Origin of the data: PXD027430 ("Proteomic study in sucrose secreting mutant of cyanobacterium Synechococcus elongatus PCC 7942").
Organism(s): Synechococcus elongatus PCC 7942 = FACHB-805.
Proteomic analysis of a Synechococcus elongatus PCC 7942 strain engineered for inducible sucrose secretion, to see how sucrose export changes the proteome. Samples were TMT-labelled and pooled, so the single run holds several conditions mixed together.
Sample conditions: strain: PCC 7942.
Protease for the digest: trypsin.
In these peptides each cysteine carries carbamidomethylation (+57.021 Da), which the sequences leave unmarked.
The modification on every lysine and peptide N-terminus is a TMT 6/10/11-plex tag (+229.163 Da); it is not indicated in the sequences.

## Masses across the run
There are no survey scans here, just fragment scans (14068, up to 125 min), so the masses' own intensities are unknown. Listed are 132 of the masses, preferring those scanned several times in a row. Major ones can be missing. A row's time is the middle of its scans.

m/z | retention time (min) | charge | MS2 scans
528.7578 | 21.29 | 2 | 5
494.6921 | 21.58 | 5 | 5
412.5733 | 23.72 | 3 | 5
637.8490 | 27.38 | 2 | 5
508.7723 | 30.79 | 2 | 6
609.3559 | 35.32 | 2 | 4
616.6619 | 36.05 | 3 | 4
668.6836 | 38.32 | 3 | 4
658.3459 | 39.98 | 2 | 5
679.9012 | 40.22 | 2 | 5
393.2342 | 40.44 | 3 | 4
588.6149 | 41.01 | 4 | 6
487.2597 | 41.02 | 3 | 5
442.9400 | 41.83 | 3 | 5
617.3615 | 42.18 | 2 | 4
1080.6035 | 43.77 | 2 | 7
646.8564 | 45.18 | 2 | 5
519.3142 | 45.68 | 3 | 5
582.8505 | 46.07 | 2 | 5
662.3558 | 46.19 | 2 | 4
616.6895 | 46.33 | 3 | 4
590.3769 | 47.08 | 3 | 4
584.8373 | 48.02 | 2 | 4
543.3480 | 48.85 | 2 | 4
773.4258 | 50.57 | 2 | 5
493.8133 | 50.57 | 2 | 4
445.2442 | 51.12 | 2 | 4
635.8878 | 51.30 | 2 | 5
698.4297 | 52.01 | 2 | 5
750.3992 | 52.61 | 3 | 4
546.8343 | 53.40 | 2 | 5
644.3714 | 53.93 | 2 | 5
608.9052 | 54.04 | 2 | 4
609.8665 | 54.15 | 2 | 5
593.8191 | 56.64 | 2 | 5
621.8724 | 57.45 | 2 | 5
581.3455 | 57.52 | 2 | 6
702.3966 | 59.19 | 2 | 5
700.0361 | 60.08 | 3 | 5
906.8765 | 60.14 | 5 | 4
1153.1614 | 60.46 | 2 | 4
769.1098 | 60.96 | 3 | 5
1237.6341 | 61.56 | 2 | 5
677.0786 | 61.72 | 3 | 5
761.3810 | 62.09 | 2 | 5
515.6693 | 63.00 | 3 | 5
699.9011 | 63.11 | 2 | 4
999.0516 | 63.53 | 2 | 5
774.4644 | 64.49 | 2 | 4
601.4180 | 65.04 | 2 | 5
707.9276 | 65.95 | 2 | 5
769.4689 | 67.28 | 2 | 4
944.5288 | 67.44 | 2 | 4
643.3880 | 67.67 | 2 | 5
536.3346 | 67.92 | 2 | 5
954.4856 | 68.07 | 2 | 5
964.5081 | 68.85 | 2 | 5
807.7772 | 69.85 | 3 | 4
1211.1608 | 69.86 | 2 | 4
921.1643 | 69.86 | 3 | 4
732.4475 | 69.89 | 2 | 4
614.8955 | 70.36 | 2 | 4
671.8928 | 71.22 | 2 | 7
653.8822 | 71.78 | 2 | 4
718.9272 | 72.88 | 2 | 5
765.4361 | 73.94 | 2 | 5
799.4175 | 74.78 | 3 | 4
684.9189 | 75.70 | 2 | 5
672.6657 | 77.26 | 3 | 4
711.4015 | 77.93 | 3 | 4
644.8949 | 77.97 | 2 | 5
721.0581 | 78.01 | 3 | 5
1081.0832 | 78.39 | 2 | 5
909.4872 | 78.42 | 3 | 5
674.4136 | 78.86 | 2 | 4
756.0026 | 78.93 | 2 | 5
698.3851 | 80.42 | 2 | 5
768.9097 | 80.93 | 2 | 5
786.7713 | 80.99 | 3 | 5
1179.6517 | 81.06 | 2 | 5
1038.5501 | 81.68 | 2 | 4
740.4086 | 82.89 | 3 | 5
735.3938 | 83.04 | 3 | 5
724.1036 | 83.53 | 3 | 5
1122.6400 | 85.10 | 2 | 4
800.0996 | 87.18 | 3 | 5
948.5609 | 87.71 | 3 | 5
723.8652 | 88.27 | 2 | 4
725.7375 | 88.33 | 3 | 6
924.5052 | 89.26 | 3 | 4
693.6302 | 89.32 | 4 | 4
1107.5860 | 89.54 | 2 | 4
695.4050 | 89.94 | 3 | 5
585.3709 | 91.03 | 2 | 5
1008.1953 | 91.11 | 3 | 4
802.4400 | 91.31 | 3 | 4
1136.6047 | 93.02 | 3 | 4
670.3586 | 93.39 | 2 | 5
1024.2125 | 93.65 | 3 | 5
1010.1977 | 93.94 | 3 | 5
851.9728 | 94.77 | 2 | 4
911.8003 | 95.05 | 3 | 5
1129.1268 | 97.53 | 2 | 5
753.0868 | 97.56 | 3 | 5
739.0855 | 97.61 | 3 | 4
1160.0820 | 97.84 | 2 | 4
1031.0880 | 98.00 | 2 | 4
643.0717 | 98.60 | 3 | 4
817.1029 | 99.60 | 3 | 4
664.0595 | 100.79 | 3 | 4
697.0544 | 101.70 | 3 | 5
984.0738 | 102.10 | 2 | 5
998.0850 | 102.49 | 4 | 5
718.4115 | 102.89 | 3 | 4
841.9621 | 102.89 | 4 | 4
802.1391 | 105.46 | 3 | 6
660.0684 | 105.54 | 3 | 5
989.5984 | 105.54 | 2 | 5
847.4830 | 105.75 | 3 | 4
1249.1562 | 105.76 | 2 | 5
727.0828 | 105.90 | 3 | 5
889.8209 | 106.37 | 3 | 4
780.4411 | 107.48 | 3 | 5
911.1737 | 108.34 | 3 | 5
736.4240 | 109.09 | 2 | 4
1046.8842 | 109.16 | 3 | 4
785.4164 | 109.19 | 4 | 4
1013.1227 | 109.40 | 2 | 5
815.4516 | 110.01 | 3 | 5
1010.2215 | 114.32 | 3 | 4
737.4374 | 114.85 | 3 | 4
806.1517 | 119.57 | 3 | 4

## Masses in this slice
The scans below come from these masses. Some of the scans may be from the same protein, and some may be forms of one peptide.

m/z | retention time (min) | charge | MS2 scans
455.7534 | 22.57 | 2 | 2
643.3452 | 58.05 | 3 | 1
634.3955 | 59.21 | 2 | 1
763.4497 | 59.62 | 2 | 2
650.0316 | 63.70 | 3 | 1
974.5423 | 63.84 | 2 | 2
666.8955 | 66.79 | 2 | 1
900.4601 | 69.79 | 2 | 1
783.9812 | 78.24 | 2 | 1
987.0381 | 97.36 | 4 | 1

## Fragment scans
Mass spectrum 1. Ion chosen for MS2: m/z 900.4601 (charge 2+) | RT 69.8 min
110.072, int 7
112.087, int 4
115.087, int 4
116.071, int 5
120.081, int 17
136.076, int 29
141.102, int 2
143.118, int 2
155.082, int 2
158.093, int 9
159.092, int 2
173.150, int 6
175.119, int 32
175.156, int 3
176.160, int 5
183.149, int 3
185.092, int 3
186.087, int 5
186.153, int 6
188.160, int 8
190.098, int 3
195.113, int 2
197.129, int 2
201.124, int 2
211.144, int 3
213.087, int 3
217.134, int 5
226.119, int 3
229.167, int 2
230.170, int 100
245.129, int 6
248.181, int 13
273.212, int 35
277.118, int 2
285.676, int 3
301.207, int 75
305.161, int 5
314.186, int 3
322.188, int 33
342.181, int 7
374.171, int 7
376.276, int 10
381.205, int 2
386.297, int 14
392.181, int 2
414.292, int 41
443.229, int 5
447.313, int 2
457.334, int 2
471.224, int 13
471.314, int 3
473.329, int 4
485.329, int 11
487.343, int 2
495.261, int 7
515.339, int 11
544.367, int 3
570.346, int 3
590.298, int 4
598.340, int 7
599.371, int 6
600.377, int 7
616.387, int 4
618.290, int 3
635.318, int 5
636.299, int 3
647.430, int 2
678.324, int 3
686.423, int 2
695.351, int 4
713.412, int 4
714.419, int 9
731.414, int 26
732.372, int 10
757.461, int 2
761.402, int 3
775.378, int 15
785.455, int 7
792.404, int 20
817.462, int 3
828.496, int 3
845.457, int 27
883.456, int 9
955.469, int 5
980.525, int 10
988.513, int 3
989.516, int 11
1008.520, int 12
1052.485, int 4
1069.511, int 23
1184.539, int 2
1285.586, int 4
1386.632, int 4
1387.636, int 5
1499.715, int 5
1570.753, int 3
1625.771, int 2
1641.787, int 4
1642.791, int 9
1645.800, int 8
Suggested sequence: ALTTDNYPPFEFR (99%)
From: Extracellular solute-binding protein, family 3 (Synpcc7942_0076, Q31S61)
Annotation: y1 175.119; y2 322.188; y5 695.351; y6 792.404; y7 955.469; y8 1069.511; y9 1184.539; y10 1285.586; y11 1386.632; y12 1499.715; b1 301.207; b2 414.292; b3 515.339; b4 616.387; b5 731.414; b6 845.457; b7 1008.520; y1-NH3 158.093; y2-NH3 305.161; y5-NH3 678.324; y6-NH3 775.378; y8-NH3 1052.485; a1 273.212; a2 386.297; a3 487.343; a6 817.462; a7 980.525; int. PP 195.113; int. PF-CO 217.134; int. PF 245.129; int. FE 277.118; int. PPF 342.181; int. PFE 374.171; int. PPFE 471.224; int. PPFEF 618.290; imm. R-NH3 112.087; imm. F 120.081; imm. Y 136.076; intact tag 230.170; y11 isotope 1387.636

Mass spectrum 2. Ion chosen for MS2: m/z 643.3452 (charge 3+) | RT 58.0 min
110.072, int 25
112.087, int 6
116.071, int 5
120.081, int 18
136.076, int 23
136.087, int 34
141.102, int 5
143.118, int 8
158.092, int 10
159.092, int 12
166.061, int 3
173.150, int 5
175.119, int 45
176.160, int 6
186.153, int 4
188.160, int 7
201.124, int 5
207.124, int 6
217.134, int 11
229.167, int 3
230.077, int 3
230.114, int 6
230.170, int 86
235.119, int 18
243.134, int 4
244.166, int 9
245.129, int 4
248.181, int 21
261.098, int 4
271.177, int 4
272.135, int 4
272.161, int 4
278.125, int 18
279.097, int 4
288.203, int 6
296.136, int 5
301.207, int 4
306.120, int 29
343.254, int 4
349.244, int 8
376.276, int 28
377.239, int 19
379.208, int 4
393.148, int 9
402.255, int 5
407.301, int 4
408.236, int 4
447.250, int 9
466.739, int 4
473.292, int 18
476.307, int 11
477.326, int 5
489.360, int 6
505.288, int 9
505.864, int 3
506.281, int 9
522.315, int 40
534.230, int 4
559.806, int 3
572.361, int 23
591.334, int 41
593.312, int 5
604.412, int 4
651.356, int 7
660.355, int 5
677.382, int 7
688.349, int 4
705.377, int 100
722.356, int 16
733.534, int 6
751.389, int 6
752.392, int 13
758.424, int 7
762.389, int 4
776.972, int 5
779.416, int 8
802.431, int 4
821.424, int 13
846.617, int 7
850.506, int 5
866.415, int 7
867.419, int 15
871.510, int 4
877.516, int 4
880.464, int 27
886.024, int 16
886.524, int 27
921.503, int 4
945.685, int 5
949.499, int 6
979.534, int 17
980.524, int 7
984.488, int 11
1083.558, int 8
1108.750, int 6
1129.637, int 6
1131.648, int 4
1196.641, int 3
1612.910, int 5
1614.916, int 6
Suggested sequence: FVDNPFVTQEPHIR (99%)
From: Diguanylate cyclase with GAF sensor (Synpcc7942_1643, Q31MP6)
Annotation: y1 175.119; y2 288.203; y4 522.315; y5 651.356; y6 779.416; y7 880.464; y8 979.534; b1 377.239; b2 476.307; b3 591.334; b4 705.377; b5 802.431; b6 949.499; y1-NH3 158.092; y2-NH3 271.177; y3-NH3 408.236; y4-NH3 505.288; y6-NH3 762.389; b4-NH3 688.349; a1 349.244; a4 677.382; a6 921.503; imm. H 110.072; imm. R-NH3 112.087; imm. F 120.081; intact tag 230.170
Another precursor seems to contribute: FESEVYVLKK (3+, m/z 643.73): y1 376.276; b2 506.281; b3 593.312; b4 722.356; y2 733.534; b5 821.424; y3 846.617; y4 945.685; b6 984.488; b7 1083.558; y5 1108.750; b8 1196.641

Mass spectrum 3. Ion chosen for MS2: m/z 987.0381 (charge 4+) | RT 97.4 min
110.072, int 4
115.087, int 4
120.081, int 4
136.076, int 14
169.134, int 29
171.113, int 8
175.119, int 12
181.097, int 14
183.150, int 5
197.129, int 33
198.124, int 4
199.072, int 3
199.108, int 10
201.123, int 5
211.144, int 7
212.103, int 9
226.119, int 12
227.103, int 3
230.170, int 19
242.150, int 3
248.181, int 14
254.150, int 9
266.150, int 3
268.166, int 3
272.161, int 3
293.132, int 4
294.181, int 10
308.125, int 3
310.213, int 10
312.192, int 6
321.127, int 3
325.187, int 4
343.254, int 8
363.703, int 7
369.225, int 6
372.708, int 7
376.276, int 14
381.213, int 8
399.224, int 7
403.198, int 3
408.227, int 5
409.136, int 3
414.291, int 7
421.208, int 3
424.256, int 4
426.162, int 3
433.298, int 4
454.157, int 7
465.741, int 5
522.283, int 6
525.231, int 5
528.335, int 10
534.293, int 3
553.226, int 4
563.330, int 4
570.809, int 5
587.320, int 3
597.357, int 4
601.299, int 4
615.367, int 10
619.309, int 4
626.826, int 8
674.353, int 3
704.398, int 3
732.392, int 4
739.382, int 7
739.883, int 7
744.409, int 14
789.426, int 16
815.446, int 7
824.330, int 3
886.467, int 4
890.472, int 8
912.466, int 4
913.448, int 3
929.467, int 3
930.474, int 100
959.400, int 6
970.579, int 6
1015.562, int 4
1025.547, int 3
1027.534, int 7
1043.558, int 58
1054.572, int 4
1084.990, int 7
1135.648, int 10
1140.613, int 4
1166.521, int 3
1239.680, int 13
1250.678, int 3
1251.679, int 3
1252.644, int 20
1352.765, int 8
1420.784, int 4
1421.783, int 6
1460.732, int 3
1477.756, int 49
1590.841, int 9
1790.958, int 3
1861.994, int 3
Suggested sequence: LANSEADLPVLPTLSYGIATVIPQPQHTPEQLFR (99%)
From: Diguanylate cyclase with GAF sensor (Synpcc7942_1643, Q31MP6)
Annotation: y1 175.119; y4 563.330; y6 789.426; y7 890.472; y8 1027.534; y10 1252.644; y10 2+ 626.826; y12 1477.756; y12 2+ 739.382; y13 1590.841; y15 1790.958; y16 1861.994; y19 3+ 732.392; b1 343.254; b2 414.291; b3 528.335; b4 615.367; b5 744.409; b6 815.446; b7 930.474; b8 1043.558; b9 1140.613; b10 1239.680; b11 1352.765; y12-NH3 1460.732; b4-H2O 597.357; b7-H2O 912.466; b7-NH3 913.448; b8-H2O 1025.547; a8 1015.562; int. PV-CO 169.134; int. GI 171.113; int. PT-H2O 181.097; int. LP-CO 183.150; int. PV 197.129; int. PQ-CO 198.124; int. PT 199.108; int. LS 201.123; int. LP 211.144; int. PQ 226.119; int. PE 227.103; int. QL 242.150; int. ATV-H2O 254.150; int. ATV 272.161; int. LPT-H2O 294.181; int. SYG 308.125; int. LPV 310.213; int. LPT 312.192; int. PTLS 399.224; int. LSYG 421.208; int. PTLSYG 619.309; imm. H 110.072; imm. F 120.081; imm. Y 136.076; intact tag 230.170; y12 2+ isotope 739.883

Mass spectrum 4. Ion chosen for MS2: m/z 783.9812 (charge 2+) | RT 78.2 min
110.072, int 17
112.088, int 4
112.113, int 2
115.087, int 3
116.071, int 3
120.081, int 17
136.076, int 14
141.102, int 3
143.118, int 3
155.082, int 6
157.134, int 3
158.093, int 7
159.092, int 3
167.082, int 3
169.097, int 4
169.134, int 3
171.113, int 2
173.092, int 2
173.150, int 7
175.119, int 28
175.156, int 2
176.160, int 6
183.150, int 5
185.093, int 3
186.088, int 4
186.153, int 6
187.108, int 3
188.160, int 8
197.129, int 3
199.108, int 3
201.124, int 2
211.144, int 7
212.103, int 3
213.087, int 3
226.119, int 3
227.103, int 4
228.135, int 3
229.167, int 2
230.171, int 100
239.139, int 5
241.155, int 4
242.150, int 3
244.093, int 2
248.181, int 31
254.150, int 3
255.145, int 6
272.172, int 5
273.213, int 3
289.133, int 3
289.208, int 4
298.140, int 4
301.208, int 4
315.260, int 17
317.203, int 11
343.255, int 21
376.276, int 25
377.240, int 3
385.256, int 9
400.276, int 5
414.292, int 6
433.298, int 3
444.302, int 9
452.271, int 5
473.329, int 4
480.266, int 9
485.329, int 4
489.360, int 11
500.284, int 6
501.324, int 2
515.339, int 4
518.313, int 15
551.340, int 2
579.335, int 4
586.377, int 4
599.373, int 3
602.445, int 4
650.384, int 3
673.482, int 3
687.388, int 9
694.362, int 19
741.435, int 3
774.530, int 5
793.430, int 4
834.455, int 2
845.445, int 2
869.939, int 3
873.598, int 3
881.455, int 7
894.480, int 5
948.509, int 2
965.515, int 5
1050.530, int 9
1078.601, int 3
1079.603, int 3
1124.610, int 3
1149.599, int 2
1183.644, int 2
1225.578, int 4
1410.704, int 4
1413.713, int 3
Suggested sequence: SYVDVTALLK (99%)
From: Extracellular solute-binding protein, family 3 (Synpcc7942_0076, Q31S61)
Annotation: y1 376.276; y2 489.360; y3 602.445; y4 673.482; y5 774.530; y6 873.598; b1 317.203; b2 480.266; b3 579.335; b4 694.362; b5 793.430; b6 894.480; b7 965.515; b8 1078.601; a1 289.208; a2 452.271; a3 551.340; imm. Y 136.076; intact tag 230.171; b8 isotope 1079.603
Another precursor seems to contribute: ITGADFTDVLMR (2+, m/z 784.42): y1 175.119; b2 444.302; b3 501.324; y4 518.313; b5 687.388; b6 834.455; y7 881.455; b8 1050.530; b9 1149.599

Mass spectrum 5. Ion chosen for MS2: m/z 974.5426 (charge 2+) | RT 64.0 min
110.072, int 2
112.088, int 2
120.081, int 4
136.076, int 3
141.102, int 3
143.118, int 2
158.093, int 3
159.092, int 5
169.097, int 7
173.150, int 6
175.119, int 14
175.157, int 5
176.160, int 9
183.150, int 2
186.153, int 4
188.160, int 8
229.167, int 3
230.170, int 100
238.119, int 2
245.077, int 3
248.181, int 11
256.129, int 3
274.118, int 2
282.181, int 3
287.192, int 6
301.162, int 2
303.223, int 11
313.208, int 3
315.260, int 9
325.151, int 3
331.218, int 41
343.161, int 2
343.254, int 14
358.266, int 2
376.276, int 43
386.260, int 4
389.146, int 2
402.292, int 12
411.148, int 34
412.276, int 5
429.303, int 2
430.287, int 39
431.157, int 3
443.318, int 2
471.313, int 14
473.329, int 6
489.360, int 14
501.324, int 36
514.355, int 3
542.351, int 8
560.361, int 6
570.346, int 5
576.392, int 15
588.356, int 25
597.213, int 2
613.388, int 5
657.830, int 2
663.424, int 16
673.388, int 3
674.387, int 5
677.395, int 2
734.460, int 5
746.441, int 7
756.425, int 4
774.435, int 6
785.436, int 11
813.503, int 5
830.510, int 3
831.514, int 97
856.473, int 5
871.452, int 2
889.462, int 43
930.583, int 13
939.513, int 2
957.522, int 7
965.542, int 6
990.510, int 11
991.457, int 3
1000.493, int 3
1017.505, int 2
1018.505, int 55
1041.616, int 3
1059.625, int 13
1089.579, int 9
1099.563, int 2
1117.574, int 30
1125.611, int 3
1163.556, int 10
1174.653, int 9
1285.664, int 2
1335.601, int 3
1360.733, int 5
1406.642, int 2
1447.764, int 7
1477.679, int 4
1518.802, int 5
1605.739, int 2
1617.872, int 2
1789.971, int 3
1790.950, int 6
Suggested sequence: TVASWDEVPASSLK (99%)
From: Glycogen debranching protein (Synpcc7942_0423, Q31R64)
Annotation: y1 376.276; y2 489.360; y3 576.392; y4 663.424; y5 734.460; y6 831.514; y7 930.583; y8 1059.625; y9 1174.653; y10 1360.733; y11 1447.764; y12 1518.802; y13 1617.872; b1 331.218; b2 430.287; b3 501.324; b4 588.356; b5 774.435; b6 889.462; b7 1018.505; b8 1117.574; b10 1285.664; y1-H2O 358.266; y6-H2O 813.503; y8-H2O 1041.616; b2-H2O 412.276; b4-H2O 570.346; b5-H2O 756.425; b6-H2O 871.452; b7-H2O 1000.493; b8-H2O 1099.563; a1 303.223; a2 402.292; a3 473.329; a4 560.361; a5 746.441; a7 990.510; a8 1089.579; precursor-H2O 2+ 965.542; int. PA-CO 141.102; int. PA 169.097; int. PAS-H2O 238.119; int. DE 245.077; int. PAS 256.129; int. SW 274.118; int. PASS 343.161; int. SWD 389.146; int. WDE 431.157; imm. W 159.092; intact tag 230.170

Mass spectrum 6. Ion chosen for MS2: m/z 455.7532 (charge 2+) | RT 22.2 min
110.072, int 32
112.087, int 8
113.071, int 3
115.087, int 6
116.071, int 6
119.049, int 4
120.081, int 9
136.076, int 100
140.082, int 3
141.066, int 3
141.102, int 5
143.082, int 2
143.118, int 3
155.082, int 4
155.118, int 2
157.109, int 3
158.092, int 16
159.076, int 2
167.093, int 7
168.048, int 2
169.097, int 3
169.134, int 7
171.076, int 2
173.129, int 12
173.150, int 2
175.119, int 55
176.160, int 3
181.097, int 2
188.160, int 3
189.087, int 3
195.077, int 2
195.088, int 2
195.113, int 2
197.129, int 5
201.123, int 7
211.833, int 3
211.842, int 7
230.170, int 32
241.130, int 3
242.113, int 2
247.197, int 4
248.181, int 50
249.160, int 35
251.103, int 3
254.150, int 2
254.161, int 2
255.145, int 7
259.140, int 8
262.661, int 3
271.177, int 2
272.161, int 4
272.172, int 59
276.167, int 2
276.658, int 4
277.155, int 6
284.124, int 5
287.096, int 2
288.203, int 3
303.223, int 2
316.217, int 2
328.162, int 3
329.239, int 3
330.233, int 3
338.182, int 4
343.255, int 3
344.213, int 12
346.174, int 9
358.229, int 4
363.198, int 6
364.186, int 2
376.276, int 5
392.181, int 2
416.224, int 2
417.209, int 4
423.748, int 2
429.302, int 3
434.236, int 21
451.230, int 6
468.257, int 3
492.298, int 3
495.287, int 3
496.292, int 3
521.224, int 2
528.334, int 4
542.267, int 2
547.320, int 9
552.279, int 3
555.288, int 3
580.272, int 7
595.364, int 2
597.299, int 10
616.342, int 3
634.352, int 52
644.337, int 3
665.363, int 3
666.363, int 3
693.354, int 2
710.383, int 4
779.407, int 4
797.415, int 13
Suggested sequence: unknown

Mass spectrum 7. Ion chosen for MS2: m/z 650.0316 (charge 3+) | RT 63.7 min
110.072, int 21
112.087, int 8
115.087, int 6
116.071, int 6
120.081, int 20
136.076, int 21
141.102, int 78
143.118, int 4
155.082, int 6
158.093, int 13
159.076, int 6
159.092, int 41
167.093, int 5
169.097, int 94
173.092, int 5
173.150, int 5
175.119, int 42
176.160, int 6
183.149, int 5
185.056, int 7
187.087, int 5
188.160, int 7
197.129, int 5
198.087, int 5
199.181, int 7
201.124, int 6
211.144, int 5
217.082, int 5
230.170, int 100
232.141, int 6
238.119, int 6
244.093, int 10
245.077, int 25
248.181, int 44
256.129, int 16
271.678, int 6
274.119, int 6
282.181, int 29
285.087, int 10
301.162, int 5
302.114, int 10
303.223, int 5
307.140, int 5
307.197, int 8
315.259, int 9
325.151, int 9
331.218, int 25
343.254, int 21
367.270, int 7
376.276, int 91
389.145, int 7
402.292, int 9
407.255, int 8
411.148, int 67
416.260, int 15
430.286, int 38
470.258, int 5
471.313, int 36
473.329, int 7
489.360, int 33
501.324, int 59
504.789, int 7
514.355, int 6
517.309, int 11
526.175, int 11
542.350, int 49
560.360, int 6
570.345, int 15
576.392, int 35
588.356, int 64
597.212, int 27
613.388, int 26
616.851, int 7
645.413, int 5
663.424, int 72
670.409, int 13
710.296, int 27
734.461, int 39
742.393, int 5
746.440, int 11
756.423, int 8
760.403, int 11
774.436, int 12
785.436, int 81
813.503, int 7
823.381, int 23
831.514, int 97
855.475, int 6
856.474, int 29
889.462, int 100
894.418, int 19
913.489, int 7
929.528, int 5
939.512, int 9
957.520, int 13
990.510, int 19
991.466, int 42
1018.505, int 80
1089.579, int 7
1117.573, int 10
Same neutral mass as scan 5, in a different charge state and at about the same time. The peaks in common include scan 5's b7, b8, y1, y2, y3, y4, y5 and y6.
Suggested sequence: TVASWDEVPASSLK (99%)
From: Glycogen debranching protein (Synpcc7942_0423, Q31R64)
Annotation: y1 376.276; y2 489.360; y3 576.392; y4 663.424; y5 734.461; y6 831.514; y6 2+ 416.260; b1 331.218; b2 430.286; b3 501.324; b4 588.356; b5 774.436; b6 889.462; b7 1018.505; b8 1117.573; y4-H2O 645.413; y6-H2O 813.503; y6-H2O 2+ 407.255; b4-H2O 570.345; b5-H2O 756.423; a1 303.223; a2 402.292; a3 473.329; a4 560.360; a5 746.440; a7 990.510; a8 1089.579; int. PAS-H2O 238.119; int. PAS 256.129; int. SWD 389.145; imm. W 159.092; intact tag 230.170

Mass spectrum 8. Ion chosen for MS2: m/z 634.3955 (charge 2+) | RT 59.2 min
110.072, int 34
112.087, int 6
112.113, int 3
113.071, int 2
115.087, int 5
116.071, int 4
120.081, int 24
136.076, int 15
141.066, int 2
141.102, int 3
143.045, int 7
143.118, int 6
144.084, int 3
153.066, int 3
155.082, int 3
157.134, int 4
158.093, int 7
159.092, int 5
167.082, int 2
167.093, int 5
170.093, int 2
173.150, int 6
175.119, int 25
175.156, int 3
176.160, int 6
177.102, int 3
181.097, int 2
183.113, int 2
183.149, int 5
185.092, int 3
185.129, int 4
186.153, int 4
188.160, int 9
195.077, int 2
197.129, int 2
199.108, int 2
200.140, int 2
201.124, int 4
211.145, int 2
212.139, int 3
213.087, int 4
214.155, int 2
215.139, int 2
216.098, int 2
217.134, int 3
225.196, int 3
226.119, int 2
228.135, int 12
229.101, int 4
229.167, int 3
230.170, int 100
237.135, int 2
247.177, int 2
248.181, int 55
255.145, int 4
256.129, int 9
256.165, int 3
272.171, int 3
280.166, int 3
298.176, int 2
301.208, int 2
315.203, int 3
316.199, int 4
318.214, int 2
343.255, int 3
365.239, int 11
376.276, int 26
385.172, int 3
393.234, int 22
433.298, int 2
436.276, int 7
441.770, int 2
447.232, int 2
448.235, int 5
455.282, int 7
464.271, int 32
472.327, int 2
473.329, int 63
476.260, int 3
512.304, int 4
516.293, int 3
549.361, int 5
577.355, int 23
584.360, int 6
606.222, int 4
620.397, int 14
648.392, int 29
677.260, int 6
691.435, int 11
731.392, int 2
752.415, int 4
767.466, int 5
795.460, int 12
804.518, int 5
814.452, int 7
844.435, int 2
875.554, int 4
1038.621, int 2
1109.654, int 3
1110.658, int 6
Suggested sequence: YAIAFPK (99%)
From: Extracellular solute-binding protein, family 3 (Synpcc7942_0076, Q31S61)
Annotation: y1 376.276; y2 473.329; y3 620.397; y4 691.435; y5 804.518; y6 875.554; b1 393.234; b2 464.271; b3 577.355; b4 648.392; b5 795.460; a1 365.239; a2 436.276; a3 549.361; a5 767.466; int. AIA 256.165; imm. F 120.081; imm. Y 136.076; intact tag 230.170

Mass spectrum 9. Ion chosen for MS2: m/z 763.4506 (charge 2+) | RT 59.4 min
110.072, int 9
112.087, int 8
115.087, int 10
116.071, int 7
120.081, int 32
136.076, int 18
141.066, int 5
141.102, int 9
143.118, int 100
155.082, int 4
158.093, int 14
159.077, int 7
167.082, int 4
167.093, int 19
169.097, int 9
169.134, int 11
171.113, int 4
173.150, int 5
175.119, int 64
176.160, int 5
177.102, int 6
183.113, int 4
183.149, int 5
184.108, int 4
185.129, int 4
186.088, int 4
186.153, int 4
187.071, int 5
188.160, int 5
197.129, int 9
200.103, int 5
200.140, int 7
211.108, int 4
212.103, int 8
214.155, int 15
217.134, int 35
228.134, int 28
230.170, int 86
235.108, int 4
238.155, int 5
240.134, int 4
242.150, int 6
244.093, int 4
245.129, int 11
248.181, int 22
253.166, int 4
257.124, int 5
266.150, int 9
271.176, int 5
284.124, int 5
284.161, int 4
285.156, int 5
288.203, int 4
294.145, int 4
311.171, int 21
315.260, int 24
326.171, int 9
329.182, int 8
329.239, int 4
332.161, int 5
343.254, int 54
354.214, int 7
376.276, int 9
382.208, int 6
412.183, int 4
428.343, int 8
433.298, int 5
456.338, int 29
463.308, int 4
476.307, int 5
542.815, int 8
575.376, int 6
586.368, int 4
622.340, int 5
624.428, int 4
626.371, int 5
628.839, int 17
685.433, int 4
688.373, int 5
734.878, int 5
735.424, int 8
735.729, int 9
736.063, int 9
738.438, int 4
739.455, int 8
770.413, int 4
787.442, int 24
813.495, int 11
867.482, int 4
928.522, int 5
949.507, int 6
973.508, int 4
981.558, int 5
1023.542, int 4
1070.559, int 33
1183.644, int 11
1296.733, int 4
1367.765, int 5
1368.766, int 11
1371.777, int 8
Suggested sequence: LLPADQNLSGLR (99%)
From: Extracellular solute-binding protein, family 3 (Synpcc7942_0076, Q31S61)
Annotation: y1 175.119; y2 288.203; y7 787.442; y9 973.508; y10 1070.559; y11 1183.644; b1 343.254; b2 456.338; b4 624.428; b5 739.455; b7 981.558; y1-NH3 158.093; y2-NH3 271.176; y7-NH3 770.413; a1 315.260; a2 428.343; int. PAD 284.124; int. PADQ 412.183; imm. R-NH3 112.087; intact tag 230.170

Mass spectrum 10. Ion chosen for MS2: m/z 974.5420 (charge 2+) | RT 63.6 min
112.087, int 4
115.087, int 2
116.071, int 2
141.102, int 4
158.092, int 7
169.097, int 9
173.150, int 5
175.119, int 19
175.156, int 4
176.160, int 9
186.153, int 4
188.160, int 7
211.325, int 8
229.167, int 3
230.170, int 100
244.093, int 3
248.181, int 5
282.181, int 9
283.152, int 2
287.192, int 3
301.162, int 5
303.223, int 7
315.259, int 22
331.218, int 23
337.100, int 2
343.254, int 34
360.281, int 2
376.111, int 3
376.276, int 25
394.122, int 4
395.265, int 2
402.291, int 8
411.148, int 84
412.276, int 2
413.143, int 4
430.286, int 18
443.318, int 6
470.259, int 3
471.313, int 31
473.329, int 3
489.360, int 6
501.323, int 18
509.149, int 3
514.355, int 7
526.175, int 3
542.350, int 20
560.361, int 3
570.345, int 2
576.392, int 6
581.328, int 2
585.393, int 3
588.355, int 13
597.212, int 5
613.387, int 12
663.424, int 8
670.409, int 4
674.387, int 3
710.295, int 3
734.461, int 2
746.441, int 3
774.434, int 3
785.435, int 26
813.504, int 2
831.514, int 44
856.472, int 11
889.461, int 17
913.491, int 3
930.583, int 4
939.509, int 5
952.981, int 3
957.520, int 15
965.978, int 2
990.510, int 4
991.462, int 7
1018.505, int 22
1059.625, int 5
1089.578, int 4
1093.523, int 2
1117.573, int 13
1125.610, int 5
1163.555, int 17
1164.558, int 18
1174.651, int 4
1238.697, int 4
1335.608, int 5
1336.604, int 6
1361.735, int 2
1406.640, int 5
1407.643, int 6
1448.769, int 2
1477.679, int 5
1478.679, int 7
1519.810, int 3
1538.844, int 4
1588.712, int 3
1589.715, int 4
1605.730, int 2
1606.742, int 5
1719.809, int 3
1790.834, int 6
Same precursor as scan 5 and at about the same time. Shared peaks include scan 5's y2, y3, y4, y5, y6, y7, y8 and y9.
Suggested sequence: TVASWDEVPASSLK (99%)
From: Glycogen debranching protein (Synpcc7942_0423, Q31R64)
Annotation: y1 376.276; y2 489.360; y3 576.392; y4 663.424; y5 734.461; y6 831.514; y7 930.583; y8 1059.625; y9 1174.651; b1 331.218; b2 430.286; b3 501.323; b4 588.355; b5 774.434; b6 889.461; b7 1018.505; b8 1117.573; y6-H2O 813.504; b2-H2O 412.276; b4-H2O 570.345; a1 303.223; a2 402.291; a3 473.329; a4 560.361; a5 746.441; a7 990.510; a8 1089.578; intact tag 230.170

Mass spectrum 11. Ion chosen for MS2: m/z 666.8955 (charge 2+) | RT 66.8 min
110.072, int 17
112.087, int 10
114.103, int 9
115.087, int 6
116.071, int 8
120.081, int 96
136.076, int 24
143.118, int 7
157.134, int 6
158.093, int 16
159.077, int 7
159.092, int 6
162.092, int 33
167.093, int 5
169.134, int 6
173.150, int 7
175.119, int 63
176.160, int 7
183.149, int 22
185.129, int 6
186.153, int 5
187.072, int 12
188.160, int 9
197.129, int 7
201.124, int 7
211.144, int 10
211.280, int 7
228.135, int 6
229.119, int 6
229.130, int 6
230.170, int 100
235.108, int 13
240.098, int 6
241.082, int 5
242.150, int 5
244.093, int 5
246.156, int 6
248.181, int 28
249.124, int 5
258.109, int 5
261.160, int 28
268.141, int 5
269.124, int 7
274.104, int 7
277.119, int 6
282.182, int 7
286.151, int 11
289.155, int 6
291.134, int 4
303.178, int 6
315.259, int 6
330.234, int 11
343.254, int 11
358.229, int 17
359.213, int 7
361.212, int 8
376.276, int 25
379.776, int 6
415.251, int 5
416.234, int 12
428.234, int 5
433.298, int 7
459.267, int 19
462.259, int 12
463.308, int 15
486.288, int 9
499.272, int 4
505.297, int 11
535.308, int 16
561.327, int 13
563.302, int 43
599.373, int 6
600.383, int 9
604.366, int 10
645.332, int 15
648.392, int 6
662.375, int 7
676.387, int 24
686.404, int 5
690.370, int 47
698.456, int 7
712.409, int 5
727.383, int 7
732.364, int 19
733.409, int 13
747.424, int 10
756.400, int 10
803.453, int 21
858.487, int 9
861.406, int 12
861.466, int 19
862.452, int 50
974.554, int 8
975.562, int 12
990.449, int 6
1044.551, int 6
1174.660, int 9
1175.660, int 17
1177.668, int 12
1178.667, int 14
Suggested sequence: QFVEQLLAR (99%)
From: Uncharacterized protein (Synpcc7942_0955, Q31PN4)
Annotation: y1 175.119; y2 246.156; y5 600.383; y8 975.562; b1 358.229; b2 505.297; b3 604.366; b4 733.409; b5 861.466; b6 974.554; y1-NH3 158.093; y2-NH3 229.130; a1 330.234; imm. R-NH3 112.087; imm. F 120.081; intact tag 230.170
Another precursor seems to contribute: EGFIADFEESGEGVQR (3+, m/z 666.99): y2 303.178; b2 416.234; y4 459.267; b3 563.302; y6 645.332; b4 676.387; y7 732.364; b5 747.424; y8 861.406; b6 862.452; y9 990.449

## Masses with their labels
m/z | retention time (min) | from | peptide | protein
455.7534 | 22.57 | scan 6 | not assigned | -
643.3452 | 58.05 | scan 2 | FVDNPFVTQEPHIR | Diguanylate cyclase with GAF sensor (Q31MP6)
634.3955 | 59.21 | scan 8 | YAIAFPK | Extracellular solute-binding protein, family 3 (Q31S61)
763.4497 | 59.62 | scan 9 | LLPADQNLSGLR | Extracellular solute-binding protein, family 3 (Q31S61)
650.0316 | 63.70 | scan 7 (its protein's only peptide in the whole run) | TVASWDEVPASSLK | Glycogen debranching protein (Q31R64) (rests on one peptide)
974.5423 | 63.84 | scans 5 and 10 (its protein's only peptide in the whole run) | TVASWDEVPASSLK | Glycogen debranching protein (Q31R64) (rests on one peptide)
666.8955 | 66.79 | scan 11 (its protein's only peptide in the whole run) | QFVEQLLAR | Uncharacterized protein (Q31PN4) (rests on one peptide)
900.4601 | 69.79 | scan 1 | ALTTDNYPPFEFR | Extracellular solute-binding protein, family 3 (Q31S61)
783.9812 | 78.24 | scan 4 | SYVDVTALLK | Extracellular solute-binding protein, family 3 (Q31S61)
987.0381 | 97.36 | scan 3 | LANSEADLPVLPTLSYGIATVIPQPQHTPEQLFR | Diguanylate cyclase with GAF sensor (Q31MP6)

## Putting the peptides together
- Scans 1, 4, 8 and 9: 4 peptides of Extracellular solute-binding protein, family 3 (Synpcc7942_0076, Q31S61). These scans cover residues 30-42, 127-138, 165-174 and 214-220 of its 253 residues.
- Scans 2 and 3: 2 peptides of Diguanylate cyclase with GAF sensor (Synpcc7942_1643, Q31MP6). These scans cover residues 98-111 and 447-480 of its 506 residues.